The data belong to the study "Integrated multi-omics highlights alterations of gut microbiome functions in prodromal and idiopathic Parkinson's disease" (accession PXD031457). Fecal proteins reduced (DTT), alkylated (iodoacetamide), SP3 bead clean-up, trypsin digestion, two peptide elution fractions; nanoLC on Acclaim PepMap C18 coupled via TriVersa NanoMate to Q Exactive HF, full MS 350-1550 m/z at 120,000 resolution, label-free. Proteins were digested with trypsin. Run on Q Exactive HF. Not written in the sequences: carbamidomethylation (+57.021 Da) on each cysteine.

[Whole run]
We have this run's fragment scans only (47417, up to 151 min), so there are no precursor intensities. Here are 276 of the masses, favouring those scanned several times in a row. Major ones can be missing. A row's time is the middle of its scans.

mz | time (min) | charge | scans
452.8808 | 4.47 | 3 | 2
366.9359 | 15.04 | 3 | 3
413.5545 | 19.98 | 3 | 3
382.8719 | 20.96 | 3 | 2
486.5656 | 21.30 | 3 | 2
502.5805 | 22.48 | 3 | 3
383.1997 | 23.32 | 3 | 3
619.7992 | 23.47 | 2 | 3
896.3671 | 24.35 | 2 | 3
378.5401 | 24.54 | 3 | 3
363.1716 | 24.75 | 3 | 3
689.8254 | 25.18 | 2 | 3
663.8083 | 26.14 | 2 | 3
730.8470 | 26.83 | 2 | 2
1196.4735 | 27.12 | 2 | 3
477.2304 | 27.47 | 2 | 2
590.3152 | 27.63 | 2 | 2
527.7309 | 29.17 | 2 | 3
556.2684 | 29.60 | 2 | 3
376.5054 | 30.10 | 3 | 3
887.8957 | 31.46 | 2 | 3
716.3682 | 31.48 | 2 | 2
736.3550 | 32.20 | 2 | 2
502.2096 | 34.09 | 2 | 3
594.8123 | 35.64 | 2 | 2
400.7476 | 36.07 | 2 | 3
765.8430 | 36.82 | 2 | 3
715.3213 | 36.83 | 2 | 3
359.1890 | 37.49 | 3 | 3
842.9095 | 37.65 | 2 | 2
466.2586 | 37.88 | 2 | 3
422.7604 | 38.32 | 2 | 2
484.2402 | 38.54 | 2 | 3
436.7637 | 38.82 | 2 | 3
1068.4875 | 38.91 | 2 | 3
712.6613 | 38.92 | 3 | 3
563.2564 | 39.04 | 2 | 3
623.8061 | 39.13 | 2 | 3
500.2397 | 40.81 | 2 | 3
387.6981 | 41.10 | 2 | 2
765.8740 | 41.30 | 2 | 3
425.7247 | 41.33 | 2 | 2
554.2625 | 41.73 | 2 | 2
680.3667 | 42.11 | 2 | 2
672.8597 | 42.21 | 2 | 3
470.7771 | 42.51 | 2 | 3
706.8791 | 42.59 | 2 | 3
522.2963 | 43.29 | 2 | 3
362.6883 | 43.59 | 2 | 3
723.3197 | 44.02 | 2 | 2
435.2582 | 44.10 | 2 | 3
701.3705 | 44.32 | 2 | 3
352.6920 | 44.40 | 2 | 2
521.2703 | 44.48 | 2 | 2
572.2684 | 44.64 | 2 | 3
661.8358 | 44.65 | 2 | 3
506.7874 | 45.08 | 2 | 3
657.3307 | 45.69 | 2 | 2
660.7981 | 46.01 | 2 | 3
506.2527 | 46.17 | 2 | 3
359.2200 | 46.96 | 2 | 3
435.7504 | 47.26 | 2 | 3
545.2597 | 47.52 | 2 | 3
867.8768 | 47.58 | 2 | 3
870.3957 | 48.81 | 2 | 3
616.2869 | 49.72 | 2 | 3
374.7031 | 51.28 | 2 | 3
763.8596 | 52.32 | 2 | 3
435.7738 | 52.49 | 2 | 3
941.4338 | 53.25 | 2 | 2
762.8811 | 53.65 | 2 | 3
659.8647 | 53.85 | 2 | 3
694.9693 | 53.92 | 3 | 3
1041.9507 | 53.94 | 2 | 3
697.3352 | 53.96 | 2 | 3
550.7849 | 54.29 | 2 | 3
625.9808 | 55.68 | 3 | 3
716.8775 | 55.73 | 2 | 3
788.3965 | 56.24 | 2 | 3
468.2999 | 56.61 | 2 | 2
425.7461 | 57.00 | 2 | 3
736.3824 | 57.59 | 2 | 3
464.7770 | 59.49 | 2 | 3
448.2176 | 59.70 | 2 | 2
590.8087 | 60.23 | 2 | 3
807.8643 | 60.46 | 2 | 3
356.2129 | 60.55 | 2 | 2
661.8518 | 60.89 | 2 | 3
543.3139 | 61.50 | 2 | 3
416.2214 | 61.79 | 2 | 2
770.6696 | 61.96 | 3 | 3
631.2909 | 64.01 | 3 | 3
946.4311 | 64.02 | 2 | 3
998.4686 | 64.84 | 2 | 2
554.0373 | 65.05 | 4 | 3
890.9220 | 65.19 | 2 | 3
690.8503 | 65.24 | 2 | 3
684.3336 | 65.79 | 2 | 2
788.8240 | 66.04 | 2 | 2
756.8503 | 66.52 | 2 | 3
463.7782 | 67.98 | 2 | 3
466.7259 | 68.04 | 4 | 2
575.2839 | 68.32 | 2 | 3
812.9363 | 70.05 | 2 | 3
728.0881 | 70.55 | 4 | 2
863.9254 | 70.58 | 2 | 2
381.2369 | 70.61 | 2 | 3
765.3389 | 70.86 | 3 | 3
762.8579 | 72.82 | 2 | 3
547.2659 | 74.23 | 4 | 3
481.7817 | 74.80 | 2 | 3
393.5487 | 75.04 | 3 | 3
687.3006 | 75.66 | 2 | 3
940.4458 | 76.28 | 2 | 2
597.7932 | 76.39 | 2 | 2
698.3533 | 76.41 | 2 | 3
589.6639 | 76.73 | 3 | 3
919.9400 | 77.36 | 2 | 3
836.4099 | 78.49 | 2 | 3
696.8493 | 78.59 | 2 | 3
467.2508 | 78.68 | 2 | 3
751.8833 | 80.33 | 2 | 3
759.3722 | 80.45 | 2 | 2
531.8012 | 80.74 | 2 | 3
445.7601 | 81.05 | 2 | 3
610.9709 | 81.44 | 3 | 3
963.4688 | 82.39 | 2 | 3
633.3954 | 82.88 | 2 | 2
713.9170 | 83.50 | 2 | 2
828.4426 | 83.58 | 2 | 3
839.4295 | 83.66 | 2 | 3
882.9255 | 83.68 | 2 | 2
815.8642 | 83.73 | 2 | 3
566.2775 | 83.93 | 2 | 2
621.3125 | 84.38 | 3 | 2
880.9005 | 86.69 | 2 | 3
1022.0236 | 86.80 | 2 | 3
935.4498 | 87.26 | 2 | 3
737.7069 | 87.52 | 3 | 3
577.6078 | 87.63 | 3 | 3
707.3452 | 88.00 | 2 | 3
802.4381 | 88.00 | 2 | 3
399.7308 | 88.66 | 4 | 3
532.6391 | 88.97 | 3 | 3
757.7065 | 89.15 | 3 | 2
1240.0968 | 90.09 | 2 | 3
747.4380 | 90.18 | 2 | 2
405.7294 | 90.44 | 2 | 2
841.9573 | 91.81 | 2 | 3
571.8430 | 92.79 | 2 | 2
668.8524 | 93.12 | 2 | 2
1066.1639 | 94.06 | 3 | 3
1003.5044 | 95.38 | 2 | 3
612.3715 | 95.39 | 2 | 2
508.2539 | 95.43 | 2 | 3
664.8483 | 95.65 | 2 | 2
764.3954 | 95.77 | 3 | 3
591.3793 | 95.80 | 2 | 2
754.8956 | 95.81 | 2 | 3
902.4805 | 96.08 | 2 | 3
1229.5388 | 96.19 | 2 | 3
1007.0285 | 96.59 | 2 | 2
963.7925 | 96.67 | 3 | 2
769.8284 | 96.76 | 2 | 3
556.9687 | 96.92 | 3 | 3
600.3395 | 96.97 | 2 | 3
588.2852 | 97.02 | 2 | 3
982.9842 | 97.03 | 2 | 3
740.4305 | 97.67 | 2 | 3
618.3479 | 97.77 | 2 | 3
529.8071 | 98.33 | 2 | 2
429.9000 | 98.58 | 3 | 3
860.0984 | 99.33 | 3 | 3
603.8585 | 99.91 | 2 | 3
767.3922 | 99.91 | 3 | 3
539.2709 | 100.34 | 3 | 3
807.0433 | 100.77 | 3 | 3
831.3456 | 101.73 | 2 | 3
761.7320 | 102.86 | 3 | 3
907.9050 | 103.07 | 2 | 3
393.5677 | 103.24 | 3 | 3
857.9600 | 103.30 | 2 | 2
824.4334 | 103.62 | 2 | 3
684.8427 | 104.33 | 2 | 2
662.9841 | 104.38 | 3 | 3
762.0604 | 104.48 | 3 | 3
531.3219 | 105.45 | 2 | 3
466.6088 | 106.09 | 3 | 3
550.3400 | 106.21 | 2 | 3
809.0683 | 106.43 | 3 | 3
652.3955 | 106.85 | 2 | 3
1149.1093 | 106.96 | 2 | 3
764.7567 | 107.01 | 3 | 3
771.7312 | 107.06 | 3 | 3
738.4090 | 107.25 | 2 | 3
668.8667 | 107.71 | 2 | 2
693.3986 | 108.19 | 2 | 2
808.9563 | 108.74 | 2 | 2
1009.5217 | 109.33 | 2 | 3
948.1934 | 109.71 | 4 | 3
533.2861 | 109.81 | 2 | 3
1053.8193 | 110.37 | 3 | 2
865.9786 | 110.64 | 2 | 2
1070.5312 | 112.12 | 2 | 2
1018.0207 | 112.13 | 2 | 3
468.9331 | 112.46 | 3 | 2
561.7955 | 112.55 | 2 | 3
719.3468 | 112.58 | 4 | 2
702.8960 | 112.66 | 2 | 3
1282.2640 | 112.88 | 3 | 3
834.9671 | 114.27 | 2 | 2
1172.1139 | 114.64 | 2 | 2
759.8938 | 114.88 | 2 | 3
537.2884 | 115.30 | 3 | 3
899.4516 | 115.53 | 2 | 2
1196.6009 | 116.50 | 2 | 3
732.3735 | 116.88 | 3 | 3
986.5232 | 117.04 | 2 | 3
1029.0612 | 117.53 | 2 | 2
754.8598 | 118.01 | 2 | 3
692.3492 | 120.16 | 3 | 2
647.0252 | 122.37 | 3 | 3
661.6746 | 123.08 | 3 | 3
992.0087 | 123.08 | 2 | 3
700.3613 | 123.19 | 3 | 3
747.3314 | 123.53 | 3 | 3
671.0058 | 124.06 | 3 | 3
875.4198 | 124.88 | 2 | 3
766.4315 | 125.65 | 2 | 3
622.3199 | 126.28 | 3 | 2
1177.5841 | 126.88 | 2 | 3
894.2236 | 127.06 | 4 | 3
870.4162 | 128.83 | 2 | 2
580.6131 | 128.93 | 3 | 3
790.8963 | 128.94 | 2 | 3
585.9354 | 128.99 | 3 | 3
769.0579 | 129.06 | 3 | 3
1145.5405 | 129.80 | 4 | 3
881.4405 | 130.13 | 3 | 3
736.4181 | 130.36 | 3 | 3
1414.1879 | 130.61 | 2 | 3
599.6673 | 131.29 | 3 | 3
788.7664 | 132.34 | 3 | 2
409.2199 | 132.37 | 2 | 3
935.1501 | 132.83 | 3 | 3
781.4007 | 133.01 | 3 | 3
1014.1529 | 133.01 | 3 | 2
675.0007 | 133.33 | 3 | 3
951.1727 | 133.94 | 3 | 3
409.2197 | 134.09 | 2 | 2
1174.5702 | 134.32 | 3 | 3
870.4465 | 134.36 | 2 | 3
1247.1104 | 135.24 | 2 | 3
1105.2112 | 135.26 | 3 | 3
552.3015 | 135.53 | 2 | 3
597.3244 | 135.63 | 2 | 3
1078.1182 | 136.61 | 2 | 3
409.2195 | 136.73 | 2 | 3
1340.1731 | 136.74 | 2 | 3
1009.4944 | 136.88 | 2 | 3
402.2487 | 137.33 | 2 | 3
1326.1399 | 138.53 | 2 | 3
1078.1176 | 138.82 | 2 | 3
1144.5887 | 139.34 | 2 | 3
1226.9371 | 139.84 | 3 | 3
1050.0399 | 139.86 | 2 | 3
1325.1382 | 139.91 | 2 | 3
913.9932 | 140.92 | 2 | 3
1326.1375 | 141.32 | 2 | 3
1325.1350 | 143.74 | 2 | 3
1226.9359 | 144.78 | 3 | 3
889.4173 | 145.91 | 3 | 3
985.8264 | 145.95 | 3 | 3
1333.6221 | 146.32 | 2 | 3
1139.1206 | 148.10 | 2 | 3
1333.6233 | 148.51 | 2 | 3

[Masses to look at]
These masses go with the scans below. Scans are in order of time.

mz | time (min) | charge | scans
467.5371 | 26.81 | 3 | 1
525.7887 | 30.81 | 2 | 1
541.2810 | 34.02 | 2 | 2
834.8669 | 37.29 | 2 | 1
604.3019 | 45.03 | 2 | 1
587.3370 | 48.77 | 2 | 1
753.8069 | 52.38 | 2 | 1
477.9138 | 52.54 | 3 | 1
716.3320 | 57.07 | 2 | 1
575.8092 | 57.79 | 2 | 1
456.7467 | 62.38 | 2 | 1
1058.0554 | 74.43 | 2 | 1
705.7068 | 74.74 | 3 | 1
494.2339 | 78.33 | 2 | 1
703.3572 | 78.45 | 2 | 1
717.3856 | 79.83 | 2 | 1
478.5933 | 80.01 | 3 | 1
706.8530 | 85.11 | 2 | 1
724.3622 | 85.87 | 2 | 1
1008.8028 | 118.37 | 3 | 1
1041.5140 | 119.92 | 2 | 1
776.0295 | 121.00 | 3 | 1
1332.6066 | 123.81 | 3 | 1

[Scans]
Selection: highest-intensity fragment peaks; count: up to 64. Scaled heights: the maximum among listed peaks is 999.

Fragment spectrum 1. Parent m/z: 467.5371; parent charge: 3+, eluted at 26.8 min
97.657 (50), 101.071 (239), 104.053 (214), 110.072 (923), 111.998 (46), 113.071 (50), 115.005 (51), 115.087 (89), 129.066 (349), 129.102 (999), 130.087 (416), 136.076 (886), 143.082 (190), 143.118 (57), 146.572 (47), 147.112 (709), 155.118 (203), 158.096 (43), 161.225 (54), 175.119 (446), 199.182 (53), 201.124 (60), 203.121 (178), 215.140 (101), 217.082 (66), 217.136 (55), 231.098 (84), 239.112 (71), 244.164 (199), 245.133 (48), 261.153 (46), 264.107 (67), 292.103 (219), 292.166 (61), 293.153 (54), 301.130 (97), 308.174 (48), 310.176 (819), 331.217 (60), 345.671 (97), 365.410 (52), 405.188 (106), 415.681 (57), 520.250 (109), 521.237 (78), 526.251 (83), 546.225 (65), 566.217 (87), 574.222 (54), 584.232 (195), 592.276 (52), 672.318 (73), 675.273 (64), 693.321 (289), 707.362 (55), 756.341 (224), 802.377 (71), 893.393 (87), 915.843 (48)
Assignment: AGDTYHTETDYK, firm, 99%
Labelled peaks: a2 (101.071), imm H (110.072), b2 (129.066), y1-18 (129.102), y1-17 (130.087), imm Y (136.076), y1 (147.112), int. DT (217.082), int. TE (231.098), int. HT (239.112), y2-18 (292.166), y2-17 (293.153), int. YH (301.130), y2 (310.176), y4 (526.251), y6 (756.341), y7 (893.393)

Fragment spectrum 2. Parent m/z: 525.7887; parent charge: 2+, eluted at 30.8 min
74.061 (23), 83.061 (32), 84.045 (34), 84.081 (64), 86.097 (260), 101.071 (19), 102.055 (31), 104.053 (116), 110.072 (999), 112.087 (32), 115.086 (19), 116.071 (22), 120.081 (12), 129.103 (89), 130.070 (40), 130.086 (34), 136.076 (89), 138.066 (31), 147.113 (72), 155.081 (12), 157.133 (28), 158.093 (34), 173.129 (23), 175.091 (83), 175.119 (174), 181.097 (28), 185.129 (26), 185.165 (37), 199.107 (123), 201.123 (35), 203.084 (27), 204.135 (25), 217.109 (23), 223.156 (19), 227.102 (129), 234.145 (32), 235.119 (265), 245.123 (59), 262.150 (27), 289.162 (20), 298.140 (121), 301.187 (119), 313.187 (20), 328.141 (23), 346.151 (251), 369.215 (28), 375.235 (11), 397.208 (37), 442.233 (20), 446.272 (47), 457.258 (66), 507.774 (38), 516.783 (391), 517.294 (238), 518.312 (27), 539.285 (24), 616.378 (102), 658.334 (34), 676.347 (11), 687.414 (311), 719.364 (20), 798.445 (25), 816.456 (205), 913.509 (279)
Assignment: HPEAVAAISR, firm, 99%
Labelled peaks: imm E-18 (84.045), imm L/I (86.097), imm E (102.055), imm H (110.072), imm R-17 (112.087), int. AI-28 (157.133), y1-17 (158.093), int. IS-28 (173.129), y1 (175.119), int. AI (185.129), int. PE-28 (199.107), int. IS (201.123), b2-18 (217.109), int. PE (227.102), b2 (235.119), y2-17 (245.123), y2 (262.150), int. PEA (298.140), int. AVAA (313.187), b3-18 (346.151), y3 (375.235), int. PEAV (397.208), y4 (446.272), y9^2 (457.258), prec-18^2 (516.783), int. PEAVAA (539.285), y6 (616.378), b7-18 (658.334), b7 (676.347), y7 (687.414), y8-18 (798.445), y8 (816.456), y9 (913.509)

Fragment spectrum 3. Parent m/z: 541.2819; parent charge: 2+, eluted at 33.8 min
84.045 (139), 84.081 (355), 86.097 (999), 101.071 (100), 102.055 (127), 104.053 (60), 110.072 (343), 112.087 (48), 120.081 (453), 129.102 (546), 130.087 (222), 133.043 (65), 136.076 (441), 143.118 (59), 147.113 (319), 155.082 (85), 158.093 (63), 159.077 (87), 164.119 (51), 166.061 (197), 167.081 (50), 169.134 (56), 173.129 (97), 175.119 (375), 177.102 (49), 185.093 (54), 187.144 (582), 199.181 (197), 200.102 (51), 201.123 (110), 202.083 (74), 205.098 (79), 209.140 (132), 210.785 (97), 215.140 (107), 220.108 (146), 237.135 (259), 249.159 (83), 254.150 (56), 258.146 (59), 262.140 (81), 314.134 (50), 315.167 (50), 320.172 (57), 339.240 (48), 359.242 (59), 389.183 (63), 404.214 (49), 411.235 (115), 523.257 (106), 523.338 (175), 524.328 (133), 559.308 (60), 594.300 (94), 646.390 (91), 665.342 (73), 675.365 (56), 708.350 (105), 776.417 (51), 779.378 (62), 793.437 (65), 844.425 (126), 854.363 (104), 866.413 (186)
Assignment: none found

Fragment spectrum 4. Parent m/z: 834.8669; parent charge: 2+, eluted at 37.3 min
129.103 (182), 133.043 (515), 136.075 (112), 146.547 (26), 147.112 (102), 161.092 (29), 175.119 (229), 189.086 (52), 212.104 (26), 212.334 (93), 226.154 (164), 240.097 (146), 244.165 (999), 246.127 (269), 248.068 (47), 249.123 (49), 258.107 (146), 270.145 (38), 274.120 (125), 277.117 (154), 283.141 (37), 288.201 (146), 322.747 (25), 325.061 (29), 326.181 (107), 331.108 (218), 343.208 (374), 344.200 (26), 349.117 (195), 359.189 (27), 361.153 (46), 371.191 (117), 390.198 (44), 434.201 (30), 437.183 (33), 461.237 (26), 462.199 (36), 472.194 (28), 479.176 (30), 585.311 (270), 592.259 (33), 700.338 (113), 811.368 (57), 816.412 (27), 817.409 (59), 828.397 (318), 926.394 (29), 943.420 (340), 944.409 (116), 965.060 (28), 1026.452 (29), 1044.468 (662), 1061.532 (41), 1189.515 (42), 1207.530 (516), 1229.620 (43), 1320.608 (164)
Assignment: TSCLYTDQDNQPAR, firm, 99%
Labelled peaks: imm C(cam) (133.043), imm Y (136.075), a2 (161.092), y1 (175.119), b2 (189.086), int. CL-28 (246.127), int. SC (248.068), int. CL (274.120), y3-17 (326.181), b3-18 (331.108), y3 (343.208), b3 (349.117), int. SCL (361.153), int. CLY (437.183), b4 (462.199), y5 (585.311), y6 (700.338), y7-17 (811.368), y7 (828.397), y8-17 (926.394), y8 (943.420), y9-18 (1026.452), y9 (1044.468), y10-18 (1189.515), y10 (1207.530), y11 (1320.608)

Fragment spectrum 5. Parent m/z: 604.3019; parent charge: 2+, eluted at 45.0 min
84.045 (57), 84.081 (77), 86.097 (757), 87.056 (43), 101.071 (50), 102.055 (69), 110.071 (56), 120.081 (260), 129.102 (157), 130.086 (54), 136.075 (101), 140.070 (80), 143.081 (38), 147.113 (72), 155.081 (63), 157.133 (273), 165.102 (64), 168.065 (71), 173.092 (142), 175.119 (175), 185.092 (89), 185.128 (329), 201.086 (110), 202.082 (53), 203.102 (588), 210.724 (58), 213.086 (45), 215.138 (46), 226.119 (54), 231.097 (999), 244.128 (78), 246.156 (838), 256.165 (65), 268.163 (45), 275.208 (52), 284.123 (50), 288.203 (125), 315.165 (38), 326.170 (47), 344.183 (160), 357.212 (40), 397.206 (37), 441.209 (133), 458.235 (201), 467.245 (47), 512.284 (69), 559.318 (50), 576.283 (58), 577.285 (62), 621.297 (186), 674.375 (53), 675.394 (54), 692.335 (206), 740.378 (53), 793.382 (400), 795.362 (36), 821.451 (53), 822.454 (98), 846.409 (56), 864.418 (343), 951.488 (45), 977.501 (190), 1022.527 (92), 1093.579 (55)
Assignment: TELATAYPDAR, firm, 99%
Labelled peaks: imm E-18 (84.045), imm L/I (86.097), imm E (102.055), imm Y (136.075), int. AT-18 (155.081), int. LA-28 (157.133), int. AT (173.092), y1 (175.119), int. LA (185.128), a2 (203.102), b2-18 (213.086), int. ATA-18 (226.119), b2 (231.097), int. ATA (244.128), y2 (246.156), int. PDA (284.123), b3-18 (326.170), b3 (344.183), int. LATA (357.212), b4-18 (397.206), y4-17 (441.209), y4 (458.235), y5 (621.297), y6 (692.335), y7 (793.382), y8-18 (846.409), y8 (864.418), y9 (977.501)

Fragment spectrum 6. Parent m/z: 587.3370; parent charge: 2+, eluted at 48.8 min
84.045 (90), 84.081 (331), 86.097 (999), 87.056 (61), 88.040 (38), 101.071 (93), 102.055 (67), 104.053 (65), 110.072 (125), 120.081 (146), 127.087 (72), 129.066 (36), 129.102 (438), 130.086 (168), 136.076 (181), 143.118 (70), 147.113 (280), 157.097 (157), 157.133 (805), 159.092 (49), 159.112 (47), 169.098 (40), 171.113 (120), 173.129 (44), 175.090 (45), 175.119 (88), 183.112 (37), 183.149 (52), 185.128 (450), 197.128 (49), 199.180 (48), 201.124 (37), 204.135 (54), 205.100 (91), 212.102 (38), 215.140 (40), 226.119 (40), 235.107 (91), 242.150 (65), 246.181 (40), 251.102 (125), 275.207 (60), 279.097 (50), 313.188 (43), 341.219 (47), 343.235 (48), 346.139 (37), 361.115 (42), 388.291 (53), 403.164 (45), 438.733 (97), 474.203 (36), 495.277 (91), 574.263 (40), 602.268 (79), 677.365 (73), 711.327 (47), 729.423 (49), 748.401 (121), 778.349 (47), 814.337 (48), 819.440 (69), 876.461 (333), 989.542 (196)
Assignment: AILGAACELKK, firm, 99%
Labelled peaks: imm E-18 (84.045), imm K-17 (84.081), imm L/I (86.097), int. GA-28 (101.071), imm E (102.055), int. GA (129.066), y1-18 (129.102), y1-17 (130.086), int. LG-28 (143.118), y1 (147.113), a2 (157.133), int. LG (171.113), b2 (185.128), int. LGA (242.150), y2 (275.207), int. LGAA (313.188), int. ACE (361.115), y3 (388.291), int. CEL (403.164), y8^2 (438.733), int. ACEL (474.203), y9^2 (495.277), y5 (677.365), y6 (748.401), y7 (819.440), y8 (876.461), y9 (989.542)

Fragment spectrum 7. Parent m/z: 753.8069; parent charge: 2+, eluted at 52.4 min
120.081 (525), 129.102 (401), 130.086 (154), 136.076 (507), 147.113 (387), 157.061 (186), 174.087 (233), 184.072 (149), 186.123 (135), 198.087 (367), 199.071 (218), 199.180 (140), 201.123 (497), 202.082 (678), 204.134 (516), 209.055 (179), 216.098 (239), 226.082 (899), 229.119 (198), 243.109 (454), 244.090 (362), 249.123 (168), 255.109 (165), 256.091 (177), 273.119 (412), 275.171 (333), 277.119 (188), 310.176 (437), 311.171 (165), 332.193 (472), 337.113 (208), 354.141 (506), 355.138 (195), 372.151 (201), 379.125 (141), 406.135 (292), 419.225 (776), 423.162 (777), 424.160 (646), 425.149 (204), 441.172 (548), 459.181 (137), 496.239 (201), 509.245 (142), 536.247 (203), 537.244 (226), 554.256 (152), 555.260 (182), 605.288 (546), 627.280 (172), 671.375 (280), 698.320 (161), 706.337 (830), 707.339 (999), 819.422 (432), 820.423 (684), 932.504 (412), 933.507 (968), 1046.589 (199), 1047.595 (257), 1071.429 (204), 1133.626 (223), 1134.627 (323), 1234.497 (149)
Assignment: NSAYDEEAMADYK, firm, 99%
Labelled peaks: y1-18 (129.102), y1-17 (130.086), imm Y (136.076), y1 (147.113), a2 (174.087), b2-18 (184.072), b2 (202.082), b3-18 (255.109), b3-17 (256.091), b3 (273.119), y2 (310.176), y4 (496.239), y5 (627.280), y6 (698.320), y9 (1071.429), y10 (1234.497)

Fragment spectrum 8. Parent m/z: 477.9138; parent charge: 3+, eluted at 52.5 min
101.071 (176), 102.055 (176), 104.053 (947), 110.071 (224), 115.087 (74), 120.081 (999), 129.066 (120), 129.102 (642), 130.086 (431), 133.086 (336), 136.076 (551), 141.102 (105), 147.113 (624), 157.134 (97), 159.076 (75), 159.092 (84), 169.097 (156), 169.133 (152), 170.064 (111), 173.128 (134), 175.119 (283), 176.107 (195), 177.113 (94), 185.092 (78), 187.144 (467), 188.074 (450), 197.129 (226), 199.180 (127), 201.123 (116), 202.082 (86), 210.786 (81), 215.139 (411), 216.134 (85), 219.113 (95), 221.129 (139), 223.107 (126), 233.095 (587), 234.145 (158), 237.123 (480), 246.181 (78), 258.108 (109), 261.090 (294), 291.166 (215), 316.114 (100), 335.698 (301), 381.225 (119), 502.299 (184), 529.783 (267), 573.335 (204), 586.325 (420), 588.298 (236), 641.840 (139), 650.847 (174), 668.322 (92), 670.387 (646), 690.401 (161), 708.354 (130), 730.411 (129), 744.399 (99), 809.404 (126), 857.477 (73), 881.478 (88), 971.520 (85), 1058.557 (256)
Assignment: MELSNLRPAEGSK, firm, 99%
Labelled peaks: imm E (102.055), imm M (104.053), y1-18 (129.102), y1-17 (130.086), y1 (147.113), y2-18 (216.134), a2 (233.095), y2 (234.145), y5-18^2 (237.123), int. AEG (258.108), b2 (261.090), y3 (291.166), y10^2 (529.783), y11^2 (586.325), y6 (588.298), y12-18^2 (641.840), y12^2 (650.847), y7 (744.399), y8 (857.477), y9 (971.520), y10 (1058.557)

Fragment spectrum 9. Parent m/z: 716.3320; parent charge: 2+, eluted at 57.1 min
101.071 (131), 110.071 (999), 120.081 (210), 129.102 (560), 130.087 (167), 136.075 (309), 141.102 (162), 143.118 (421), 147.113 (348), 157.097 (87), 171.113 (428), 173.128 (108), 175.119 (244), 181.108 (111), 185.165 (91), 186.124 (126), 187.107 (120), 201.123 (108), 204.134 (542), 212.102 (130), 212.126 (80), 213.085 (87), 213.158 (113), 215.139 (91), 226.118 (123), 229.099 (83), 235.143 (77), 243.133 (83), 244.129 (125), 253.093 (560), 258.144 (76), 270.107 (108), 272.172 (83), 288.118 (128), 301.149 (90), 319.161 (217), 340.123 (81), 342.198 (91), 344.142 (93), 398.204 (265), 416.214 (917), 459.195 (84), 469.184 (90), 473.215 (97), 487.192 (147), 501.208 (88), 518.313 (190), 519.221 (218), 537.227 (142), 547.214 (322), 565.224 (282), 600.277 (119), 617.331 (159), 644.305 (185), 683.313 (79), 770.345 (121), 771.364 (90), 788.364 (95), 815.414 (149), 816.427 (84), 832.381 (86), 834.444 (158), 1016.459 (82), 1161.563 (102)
Assignment: HDSFITSPMPN(deam)GK, firm, 99%
Labelled peaks: imm H (110.071), imm F (120.081), y1-18 (129.102), y1-17 (130.087), y1 (147.113), y2-18 (186.124), y2-17 (187.107), y2 (204.134), int. PN(deam) (213.085), int. IT (215.139), int. PM (229.099), b2 (253.093), int. PN(deam)G (270.107), y3-18 (301.149), y3 (319.161), b3 (340.123), y4-18 (398.204), y4 (416.214), a4 (459.195), b4-18 (469.184), b4 (487.192), b5 (600.277), y6 (644.305), b6-18 (683.313), b7-18 (770.345), b7 (788.364), y8 (832.381), b9 (1016.459), y11-18 (1161.563)

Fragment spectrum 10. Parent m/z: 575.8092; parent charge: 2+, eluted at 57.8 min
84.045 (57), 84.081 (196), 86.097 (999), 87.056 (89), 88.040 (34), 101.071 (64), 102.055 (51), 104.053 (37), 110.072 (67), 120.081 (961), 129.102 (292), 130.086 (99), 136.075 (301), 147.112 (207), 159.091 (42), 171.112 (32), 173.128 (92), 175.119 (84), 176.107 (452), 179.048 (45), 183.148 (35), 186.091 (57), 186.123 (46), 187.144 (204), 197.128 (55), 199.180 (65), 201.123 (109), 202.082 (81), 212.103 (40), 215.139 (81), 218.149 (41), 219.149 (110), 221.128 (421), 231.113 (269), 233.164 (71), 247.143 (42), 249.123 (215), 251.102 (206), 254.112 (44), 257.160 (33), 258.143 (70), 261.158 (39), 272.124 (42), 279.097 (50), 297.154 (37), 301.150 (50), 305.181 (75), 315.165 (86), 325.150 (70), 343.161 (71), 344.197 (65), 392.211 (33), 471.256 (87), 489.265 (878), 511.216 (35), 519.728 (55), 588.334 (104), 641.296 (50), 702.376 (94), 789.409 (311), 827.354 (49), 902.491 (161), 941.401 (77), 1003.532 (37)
Assignment: FTLSNVPSSAK, firm, 99%
Labelled peaks: imm K-17 (84.081), imm L/I (86.097), imm N (87.056), imm F (120.081), y1-18 (129.102), y1-17 (130.086), y1 (147.112), int. TL-28 (187.144), int. VP (197.128), y2-17 (201.123), int. SN (202.082), int. TL (215.139), y2 (218.149), a2 (221.128), b2-18 (231.113), b2 (249.123), int. PSS-18 (254.112), int. PSS (272.124), int. LSN-18 (297.154), int. SNV (301.150), y3 (305.181), int. LSN (315.165), int. PSSA (343.161), b3-18 (344.197), y4 (392.211), y5-18 (471.256), y5 (489.265), y6 (588.334), y7 (702.376), y8 (789.409), y9 (902.491), y10 (1003.532)

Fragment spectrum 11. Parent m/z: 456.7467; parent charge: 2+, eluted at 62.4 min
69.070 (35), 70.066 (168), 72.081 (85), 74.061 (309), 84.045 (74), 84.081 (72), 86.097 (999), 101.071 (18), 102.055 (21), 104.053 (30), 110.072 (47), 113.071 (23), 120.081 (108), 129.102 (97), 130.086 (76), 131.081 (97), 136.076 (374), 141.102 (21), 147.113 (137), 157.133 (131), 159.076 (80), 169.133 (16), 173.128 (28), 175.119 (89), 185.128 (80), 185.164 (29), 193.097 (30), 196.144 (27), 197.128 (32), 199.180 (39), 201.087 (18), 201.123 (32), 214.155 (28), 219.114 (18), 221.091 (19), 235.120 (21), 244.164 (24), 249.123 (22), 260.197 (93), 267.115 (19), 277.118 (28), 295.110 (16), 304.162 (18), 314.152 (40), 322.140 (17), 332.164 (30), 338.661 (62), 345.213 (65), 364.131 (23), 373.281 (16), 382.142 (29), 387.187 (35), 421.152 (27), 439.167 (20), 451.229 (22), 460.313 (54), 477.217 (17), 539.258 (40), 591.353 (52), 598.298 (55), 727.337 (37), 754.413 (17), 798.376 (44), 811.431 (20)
Assignment: TGYMSIIK, firm, 99%
Labelled peaks: a1 (74.061), imm K-17 (84.081), imm L/I (86.097), imm M (104.053), y1-18 (129.102), y1-17 (130.086), a2 (131.081), imm Y (136.076), y1 (147.113), b2 (159.076), int. SI-28 (173.128), int. GY-28 (193.097), int. SI (201.123), int. GY (221.091), y2 (260.197), int. YM-28 (267.115), int. YM (295.110), int. MSI-18 (314.152), b3 (322.140), int. MSI (332.164), int. YMS-18 (364.131), y3 (373.281), int. YMS (382.142), int. GYMS (439.167), y4 (460.313), y5 (591.353), y6 (754.413), y7 (811.431)

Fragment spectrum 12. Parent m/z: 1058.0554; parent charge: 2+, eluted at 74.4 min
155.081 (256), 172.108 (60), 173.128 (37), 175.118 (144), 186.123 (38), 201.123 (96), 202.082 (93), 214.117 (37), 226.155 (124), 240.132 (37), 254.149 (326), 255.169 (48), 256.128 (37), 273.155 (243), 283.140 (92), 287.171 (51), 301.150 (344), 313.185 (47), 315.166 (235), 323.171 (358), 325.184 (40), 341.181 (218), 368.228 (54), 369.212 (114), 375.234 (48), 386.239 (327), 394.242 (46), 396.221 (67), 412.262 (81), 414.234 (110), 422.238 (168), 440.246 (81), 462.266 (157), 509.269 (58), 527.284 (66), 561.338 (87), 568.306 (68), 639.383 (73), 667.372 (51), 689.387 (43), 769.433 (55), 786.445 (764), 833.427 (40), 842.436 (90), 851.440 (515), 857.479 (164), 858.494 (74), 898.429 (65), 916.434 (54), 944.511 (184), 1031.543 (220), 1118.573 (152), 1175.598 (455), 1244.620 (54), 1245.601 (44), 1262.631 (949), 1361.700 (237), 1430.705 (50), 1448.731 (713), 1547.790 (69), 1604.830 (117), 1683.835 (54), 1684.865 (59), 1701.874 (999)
Assignment: LSGGVPGVSVSGSSSAPGAVSSIR, firm, 99%
Labelled peaks: int. PG (155.081), a2 (173.128), y1 (175.118), b2 (201.123), int. SGG (202.082), int. GGV (214.117), b3-18 (240.132), int. GVP (254.149), int. SAP (256.128), a4 (287.171), int. SGGV (301.150), b4 (315.166), int. PGAV (325.184), int. PGVS (341.181), y3 (375.234), a5 (386.239), b5-18 (396.221), b5 (414.234), int. PGVSV (440.246), y4 (462.266), int. PGVSVS (527.284), y5 (561.338), b7 (568.306), a8 (639.383), b8 (667.372), y7 (689.387), y8 (786.445), y19-18^2 (842.436), y19^2 (851.440), y9 (857.479), y10 (944.511), y11 (1031.543), y12 (1118.573), y13 (1175.598), y14-18 (1244.620), y14-17 (1245.601), y14 (1262.631), y15 (1361.700), y16 (1448.731), y17 (1547.790), y18 (1604.830), y19 (1701.874)

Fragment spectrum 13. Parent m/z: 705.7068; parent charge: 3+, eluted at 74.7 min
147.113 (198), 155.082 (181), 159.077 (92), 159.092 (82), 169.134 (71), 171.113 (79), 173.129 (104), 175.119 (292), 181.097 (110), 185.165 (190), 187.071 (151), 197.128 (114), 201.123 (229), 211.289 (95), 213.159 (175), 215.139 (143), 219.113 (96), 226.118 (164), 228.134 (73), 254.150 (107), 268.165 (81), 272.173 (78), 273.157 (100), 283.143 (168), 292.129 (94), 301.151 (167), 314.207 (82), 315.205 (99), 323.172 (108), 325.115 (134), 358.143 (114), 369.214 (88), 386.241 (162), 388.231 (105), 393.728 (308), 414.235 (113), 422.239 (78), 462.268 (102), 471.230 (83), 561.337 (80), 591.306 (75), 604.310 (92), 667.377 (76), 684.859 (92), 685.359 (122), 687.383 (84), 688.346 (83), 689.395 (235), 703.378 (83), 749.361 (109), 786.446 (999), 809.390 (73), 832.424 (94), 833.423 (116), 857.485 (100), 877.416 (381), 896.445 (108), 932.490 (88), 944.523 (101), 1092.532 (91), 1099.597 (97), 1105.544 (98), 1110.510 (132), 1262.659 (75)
Same neutral mass as scan 12, at another charge and at about the same time. Shared peaks include scan 12's b8, y1, y4, y5, y7, y8, y9 and y10.
Assignment: LSGGVPGVSVSGSSSAPGAVSSIR, good, 90%
Labelled peaks: a2 (173.129), y1 (175.119), b2 (201.123), int. APG (226.118), int. GAV (228.134), int. GVP (254.150), int. SGGV (301.151), a5 (386.241), y8^2 (393.728), b5 (414.235), y4 (462.268), y5 (561.337), b8 (667.377), y7 (689.395), y8 (786.446), y9 (857.485), y10 (944.523)

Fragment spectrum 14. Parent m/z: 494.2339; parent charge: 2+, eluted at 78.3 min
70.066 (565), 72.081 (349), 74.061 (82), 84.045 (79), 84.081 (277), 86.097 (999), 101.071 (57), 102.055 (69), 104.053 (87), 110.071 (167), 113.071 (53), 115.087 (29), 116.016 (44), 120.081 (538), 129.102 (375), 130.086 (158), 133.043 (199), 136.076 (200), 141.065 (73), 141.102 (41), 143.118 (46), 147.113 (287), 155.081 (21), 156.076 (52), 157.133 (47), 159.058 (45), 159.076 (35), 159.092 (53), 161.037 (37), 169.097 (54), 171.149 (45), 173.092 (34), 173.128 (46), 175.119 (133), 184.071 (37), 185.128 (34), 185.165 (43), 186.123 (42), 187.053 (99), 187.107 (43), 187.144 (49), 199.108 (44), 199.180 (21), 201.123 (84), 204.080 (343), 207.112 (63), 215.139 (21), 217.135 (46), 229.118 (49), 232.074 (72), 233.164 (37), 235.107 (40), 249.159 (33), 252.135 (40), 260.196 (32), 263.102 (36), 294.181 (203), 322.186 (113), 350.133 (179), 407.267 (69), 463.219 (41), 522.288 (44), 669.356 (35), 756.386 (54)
Assignment: CASFDLFK, firm, 99%
Labelled peaks: imm K-17 (84.081), imm L/I (86.097), imm F (120.081), y1-18 (129.102), y1-17 (130.086), a1 (133.043), int. AS-18 (141.065), y1 (147.113), int. AS (159.076), int. DL-28 (201.123), a2 (204.080), int. SF-28 (207.112), int. DL (229.118), b2 (232.074), int. SF (235.107), int. FD (263.102), y2 (294.181), int. SFD (350.133), y3 (407.267), int. SFDL (463.219), y4 (522.288), y5 (669.356), y6 (756.386)

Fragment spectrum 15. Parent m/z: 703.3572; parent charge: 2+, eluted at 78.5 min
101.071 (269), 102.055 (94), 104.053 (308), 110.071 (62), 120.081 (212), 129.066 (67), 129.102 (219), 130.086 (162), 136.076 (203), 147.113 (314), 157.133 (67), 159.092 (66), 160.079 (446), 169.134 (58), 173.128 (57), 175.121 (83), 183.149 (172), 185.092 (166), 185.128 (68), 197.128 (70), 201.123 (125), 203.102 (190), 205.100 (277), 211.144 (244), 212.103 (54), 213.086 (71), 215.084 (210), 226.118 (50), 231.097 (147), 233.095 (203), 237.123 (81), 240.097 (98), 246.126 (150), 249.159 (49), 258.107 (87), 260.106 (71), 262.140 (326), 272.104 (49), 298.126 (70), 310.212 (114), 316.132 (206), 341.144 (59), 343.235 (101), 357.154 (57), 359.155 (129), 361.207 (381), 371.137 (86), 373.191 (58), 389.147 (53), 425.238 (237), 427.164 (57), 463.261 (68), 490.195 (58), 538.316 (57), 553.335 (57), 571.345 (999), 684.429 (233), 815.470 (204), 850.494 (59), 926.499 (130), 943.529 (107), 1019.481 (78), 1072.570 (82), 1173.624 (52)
Assignment: MTTEQMLPIVDK, firm, 99%
Labelled peaks: imm Q (101.071), imm E (102.055), imm M (104.053), y1-18 (129.102), y1-17 (130.086), y1 (147.113), int. LP-28 (183.149), int. TT-18 (185.092), int. TT (203.102), a2 (205.100), int. LP (211.144), int. TE-18 (213.086), b2-18 (215.084), int. TE (231.097), b2 (233.095), int. EQ-18 (240.097), int. EQ (258.107), int. QM (260.106), y2 (262.140), int. PIV (310.212), b3-18 (316.132), int. TEQ-18 (341.144), int. TEQ (359.155), y3 (361.207), int. EQM-18 (371.137), int. QML (373.191), int. EQM (389.147), int. PIVD (425.238), y8-18^2 (463.261), int. TEQM (490.195), y5-18 (553.335), y5 (571.345), y6 (684.429), y7 (815.470), y8-17 (926.499), y8 (943.529), y9 (1072.570), y10 (1173.624)

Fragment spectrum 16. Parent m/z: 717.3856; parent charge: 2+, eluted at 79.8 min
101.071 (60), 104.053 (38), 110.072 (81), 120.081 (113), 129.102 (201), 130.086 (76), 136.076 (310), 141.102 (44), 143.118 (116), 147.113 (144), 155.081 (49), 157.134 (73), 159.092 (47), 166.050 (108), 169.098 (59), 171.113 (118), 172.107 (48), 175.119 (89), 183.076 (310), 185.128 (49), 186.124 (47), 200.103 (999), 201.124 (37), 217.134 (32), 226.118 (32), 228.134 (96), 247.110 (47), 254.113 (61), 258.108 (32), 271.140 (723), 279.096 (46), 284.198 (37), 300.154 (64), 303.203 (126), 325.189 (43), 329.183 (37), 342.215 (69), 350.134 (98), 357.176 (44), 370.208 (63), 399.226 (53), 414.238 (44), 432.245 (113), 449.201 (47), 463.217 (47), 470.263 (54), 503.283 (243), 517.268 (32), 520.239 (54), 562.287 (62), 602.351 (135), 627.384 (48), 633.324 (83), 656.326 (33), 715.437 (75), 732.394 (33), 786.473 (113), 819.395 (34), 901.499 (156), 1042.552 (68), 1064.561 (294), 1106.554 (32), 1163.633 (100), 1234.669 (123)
Assignment: AQAVYDALVAEGVK, firm, 99%
Labelled peaks: imm Q (101.071), y1-18 (129.102), y1-17 (130.086), imm Y (136.076), int. AV-28 (143.118), y1 (147.113), int. AL-28 (157.134), int. AV (171.113), a2 (172.107), b2-17 (183.076), int. AL (185.128), b2 (200.103), b3-17 (254.113), int. AEG (258.108), b3 (271.140), int. YD (279.096), int. ALV (284.198), int. DAL (300.154), y3 (303.203), a4 (342.215), int. YDA (350.134), int. VAEG (357.176), b4 (370.208), int. DALV (399.226), y4-18 (414.238), y4 (432.245), int. AVYD (449.201), int. YDAL (463.217), y5 (503.283), y6 (602.351), y7 (715.437), y8 (786.473), y9 (901.499), y10 (1064.561), y11 (1163.633), y12 (1234.669)

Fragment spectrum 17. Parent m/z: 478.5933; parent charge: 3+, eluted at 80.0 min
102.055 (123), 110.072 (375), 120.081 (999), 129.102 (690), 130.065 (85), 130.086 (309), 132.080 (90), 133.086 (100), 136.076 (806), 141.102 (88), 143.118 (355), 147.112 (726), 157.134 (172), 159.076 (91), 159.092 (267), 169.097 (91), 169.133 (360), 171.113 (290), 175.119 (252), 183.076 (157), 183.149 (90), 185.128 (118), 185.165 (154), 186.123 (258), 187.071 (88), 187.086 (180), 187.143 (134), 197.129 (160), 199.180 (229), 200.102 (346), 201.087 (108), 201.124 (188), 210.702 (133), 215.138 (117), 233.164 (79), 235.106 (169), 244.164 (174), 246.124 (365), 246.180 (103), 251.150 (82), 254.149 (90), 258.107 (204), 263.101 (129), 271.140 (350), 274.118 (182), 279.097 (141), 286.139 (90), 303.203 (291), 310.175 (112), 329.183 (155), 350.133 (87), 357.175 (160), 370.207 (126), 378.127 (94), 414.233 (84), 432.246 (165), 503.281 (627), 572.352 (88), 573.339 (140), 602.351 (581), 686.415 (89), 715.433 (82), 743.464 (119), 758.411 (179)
The same neutral mass as scan 16, in a different charge state and at about the same time. Shared peaks include that scan's b3, b4, y1, y3, y4, y5, y6 and y7.
Assignment: AQAVYDALVAEGVK, firm, 99%
Labelled peaks: imm E (102.055), y1-18 (129.102), y1-17 (130.086), imm Y (136.076), y1 (147.112), b2-17 (183.076), b2 (200.102), y2 (246.180), int. AEG (258.107), b3 (271.140), int. EGV (286.139), y3 (303.203), int. YDA (350.133), int. VAEG (357.175), b4 (370.207), y4-18 (414.233), y4 (432.246), y5 (503.281), y6 (602.351), y7 (715.433)

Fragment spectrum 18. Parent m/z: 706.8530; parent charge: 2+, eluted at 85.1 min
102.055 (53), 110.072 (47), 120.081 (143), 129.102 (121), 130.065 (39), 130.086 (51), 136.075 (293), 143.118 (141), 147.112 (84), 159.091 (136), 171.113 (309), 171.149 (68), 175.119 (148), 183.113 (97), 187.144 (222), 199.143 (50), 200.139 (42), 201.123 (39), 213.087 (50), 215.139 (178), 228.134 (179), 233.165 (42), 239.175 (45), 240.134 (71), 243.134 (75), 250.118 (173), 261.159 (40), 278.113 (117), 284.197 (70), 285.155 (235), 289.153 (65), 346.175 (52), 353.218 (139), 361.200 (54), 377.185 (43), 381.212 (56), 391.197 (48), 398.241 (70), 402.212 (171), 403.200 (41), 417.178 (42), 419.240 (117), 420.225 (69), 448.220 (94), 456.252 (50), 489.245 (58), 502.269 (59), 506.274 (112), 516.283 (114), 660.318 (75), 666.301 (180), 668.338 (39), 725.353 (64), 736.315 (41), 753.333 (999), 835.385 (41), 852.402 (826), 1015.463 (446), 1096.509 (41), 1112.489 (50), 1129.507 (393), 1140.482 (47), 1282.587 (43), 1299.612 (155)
Assignment: IGLNYVSCSPFR, firm, 99%
Labelled peaks: imm F (120.081), imm Y (136.075), a2 (143.118), b2 (171.113), y1 (175.119), int. LN-28 (200.139), int. LN (228.134), int. NY-28 (250.118), int. NY (278.113), b3 (284.197), int. GLN (285.155), b4-17 (381.212), int. LNY (391.197), b4 (398.241), y3-17 (402.212), y3 (419.240), int. GLNY (448.220), y4-17 (489.245), y4 (506.274), y5 (666.301), y6 (753.333), y7 (852.402), y8 (1015.463), y9-17 (1112.489), y9 (1129.507), y11-17 (1282.587), y11 (1299.612)

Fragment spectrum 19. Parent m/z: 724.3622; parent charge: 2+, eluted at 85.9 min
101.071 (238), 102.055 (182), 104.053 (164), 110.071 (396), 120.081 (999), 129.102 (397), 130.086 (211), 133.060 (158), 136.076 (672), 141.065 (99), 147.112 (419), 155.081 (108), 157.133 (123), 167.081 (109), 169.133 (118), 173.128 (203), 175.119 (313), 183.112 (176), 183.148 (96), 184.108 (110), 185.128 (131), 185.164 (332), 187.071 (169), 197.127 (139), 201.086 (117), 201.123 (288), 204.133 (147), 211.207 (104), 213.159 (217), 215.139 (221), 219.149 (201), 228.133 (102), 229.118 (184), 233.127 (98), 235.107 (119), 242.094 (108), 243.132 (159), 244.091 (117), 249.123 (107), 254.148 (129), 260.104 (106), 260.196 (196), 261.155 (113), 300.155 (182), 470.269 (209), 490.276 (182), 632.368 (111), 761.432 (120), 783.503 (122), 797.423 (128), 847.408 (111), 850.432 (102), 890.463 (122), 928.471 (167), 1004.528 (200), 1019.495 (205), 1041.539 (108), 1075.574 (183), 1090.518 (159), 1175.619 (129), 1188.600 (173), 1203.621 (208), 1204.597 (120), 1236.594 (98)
Assignment: QMFLMNNVPTPR, fair, 80%
Labelled peaks: a1 (101.071), imm M (104.053), imm F (120.081), y1 (175.119), b2-18 (242.094), b2 (260.104), y4 (470.269), y7 (797.423), y8 (928.471), y9 (1041.539), y10 (1188.600)

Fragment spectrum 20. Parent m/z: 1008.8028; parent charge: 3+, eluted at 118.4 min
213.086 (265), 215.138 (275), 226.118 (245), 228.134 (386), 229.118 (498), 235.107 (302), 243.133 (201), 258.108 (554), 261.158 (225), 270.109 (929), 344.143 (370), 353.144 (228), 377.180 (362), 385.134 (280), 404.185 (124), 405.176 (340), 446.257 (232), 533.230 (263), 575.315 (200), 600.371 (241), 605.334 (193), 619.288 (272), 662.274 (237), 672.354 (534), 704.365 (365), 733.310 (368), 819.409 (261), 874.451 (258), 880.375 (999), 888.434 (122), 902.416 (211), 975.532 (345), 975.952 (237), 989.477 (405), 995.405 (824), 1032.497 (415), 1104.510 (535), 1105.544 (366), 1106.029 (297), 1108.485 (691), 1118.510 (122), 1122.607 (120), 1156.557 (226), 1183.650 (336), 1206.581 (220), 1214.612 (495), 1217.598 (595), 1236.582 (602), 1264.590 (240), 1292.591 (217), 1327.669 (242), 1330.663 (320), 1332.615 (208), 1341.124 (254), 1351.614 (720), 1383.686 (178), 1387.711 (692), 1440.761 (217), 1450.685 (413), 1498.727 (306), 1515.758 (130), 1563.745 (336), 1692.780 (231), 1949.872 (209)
Assignment: IDDPGDTTFLEQELVDKLDFAEENDR, firm, 99%
Labelled peaks: b2 (229.118), int. DPG (270.109), b3 (344.143), int. DDPG (385.134), y3 (404.185), y4 (533.230), y5 (662.274), y6 (733.310), y7 (880.375), y15-17^2 (902.416), y8 (995.405), y18^2 (1105.544), y9 (1108.485), y20^2 (1206.581), y10 (1236.582), y22^2 (1292.591), b12 (1332.615), y23^2 (1341.124), y11 (1351.614), y12 (1450.685), y13 (1563.745), y14 (1692.780), y16 (1949.872)

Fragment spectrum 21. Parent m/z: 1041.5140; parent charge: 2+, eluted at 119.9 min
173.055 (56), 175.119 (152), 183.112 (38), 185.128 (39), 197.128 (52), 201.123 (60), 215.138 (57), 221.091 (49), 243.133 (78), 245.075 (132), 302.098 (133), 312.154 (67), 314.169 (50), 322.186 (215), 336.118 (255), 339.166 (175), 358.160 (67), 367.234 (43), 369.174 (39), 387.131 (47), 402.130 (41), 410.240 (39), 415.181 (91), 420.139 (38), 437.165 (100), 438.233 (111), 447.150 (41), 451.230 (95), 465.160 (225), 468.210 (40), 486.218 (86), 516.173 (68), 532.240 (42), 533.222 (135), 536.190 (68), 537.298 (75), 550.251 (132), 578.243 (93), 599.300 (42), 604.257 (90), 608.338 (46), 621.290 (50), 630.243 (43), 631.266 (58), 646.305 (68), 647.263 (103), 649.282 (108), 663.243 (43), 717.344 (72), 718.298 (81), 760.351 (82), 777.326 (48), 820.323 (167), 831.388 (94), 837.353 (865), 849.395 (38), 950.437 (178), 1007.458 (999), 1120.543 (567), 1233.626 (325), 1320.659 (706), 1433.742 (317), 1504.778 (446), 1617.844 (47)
Assignment: YGDEIALSLLGLPCEEFR, firm, 99%
Labelled peaks: int. GD (173.055), y1 (175.119), int. LS-18 (183.112), int. IA (185.128), int. LS (201.123), int. EI-28 (215.138), b2 (221.091), int. EI (243.133), int. DE (245.075), int. GDE (302.098), int. EIA (314.169), y2 (322.186), b3 (336.118), int. DEI (358.160), int. PCE (387.131), int. GDEI (415.181), a4 (437.165), b4-18 (447.150), y3 (451.230), b4 (465.160), int. PCEE (516.173), a5 (550.251), b5 (578.243), a6 (621.290), b6-18 (631.266), b6 (649.282), int. PCEEF (663.243), y6-17 (820.323), b8-18 (831.388), y6 (837.353), b8 (849.395), y7 (950.437), y8 (1007.458), y9 (1120.543), y10 (1233.626), y11 (1320.659), y12 (1433.742), y13 (1504.778)

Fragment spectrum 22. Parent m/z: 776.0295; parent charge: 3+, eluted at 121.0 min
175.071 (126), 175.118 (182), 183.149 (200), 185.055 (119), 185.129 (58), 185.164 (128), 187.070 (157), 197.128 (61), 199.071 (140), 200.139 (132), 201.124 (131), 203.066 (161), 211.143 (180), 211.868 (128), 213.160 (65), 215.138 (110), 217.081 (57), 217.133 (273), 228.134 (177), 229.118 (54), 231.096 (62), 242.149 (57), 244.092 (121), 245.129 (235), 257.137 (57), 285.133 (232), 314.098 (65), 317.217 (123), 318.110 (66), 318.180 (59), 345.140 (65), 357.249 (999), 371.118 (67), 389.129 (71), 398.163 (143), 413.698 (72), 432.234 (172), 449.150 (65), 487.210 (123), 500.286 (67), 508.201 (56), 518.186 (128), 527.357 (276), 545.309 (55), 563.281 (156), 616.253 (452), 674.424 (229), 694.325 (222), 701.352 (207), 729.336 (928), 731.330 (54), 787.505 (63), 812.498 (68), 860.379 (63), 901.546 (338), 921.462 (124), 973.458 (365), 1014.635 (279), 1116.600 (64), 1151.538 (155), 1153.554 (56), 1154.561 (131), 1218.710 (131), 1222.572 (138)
Assignment: HFMAEIPFMATENIMMDAVK, firm, 99%
Labelled peaks: a2 (257.137), b2 (285.133), y3 (317.217), int. MDA (318.110), int. TEN (345.140), b3-18 (398.163), b7^2 (413.698), int. MMDA (449.150), b4 (487.210), y5 (563.281), b5 (616.253), y6 (694.325), b6 (729.336), b8 (973.458), y10 (1151.538), y11 (1222.572)

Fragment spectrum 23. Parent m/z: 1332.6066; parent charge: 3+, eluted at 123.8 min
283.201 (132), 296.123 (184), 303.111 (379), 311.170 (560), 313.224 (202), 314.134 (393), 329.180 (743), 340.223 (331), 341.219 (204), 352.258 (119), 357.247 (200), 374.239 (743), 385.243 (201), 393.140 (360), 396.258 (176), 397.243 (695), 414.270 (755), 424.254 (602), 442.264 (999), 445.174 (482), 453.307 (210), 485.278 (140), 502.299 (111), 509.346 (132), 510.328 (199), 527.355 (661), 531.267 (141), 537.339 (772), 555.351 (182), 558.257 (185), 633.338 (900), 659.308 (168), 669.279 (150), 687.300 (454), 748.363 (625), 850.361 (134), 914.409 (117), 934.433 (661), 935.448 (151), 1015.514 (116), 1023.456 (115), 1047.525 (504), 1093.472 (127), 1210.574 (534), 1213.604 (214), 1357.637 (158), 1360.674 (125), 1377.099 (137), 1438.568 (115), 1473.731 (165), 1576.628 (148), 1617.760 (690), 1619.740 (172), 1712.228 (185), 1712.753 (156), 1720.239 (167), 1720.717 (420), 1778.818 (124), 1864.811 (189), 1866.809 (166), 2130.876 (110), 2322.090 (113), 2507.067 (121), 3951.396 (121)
Assignment: LTGLGLPSEMQEYTGDDDAHSCPYFYLWDMQGLGK isolated at M+1, good, 90%
Labelled peaks: int. PSE-18 (296.123), int. PSE (314.134), int. TGLG (329.180), int. GLGL (341.219), a4 (357.247), y4 (374.239), b4 (385.243), a5 (414.270), b5-18 (424.254), b5 (442.264), int. PSEM (445.174), y5-17 (485.278), y5 (502.299), a6 (527.355), b6-18 (537.339), b6 (555.351), y6 (633.338), y7 (748.363), y8 (934.433), y9 (1047.525), y10 (1210.574), y11 (1357.637), y13 (1617.760), y29-17^2 (1712.228), y29^2 (1720.717), y15 (1864.811)

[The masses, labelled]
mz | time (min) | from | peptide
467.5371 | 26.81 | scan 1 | AGDTYHTETDYK
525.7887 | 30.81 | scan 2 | HPEAVAAISR
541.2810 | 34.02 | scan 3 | no label
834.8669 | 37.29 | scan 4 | TSCLYTDQDNQPAR
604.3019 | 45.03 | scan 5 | TELATAYPDAR
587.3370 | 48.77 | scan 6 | AILGAACELKK
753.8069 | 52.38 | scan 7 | NSAYDEEAMADYK
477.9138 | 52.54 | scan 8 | MELSNLRPAEGSK
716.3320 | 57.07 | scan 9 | HDSFITSPMPN(deam)GK
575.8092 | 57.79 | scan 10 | FTLSNVPSSAK
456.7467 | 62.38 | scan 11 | TGYMSIIK
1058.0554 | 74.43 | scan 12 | LSGGVPGVSVSGSSSAPGAVSSIR
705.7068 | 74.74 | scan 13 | LSGGVPGVSVSGSSSAPGAVSSIR
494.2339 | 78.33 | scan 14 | CASFDLFK
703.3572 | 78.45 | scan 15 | MTTEQMLPIVDK
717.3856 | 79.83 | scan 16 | AQAVYDALVAEGVK
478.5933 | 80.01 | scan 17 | AQAVYDALVAEGVK
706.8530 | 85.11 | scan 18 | IGLNYVSCSPFR
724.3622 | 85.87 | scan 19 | QMFLMNNVPTPR (uncertain)
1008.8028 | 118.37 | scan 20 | IDDPGDTTFLEQELVDKLDFAEENDR
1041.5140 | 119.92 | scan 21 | YGDEIALSLLGLPCEEFR
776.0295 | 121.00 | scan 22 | HFMAEIPFMATENIMMDAVK
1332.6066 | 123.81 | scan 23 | LTGLGLPSEMQEYTGDDDAHSCPYFYLWDMQGLGK isolated at M+1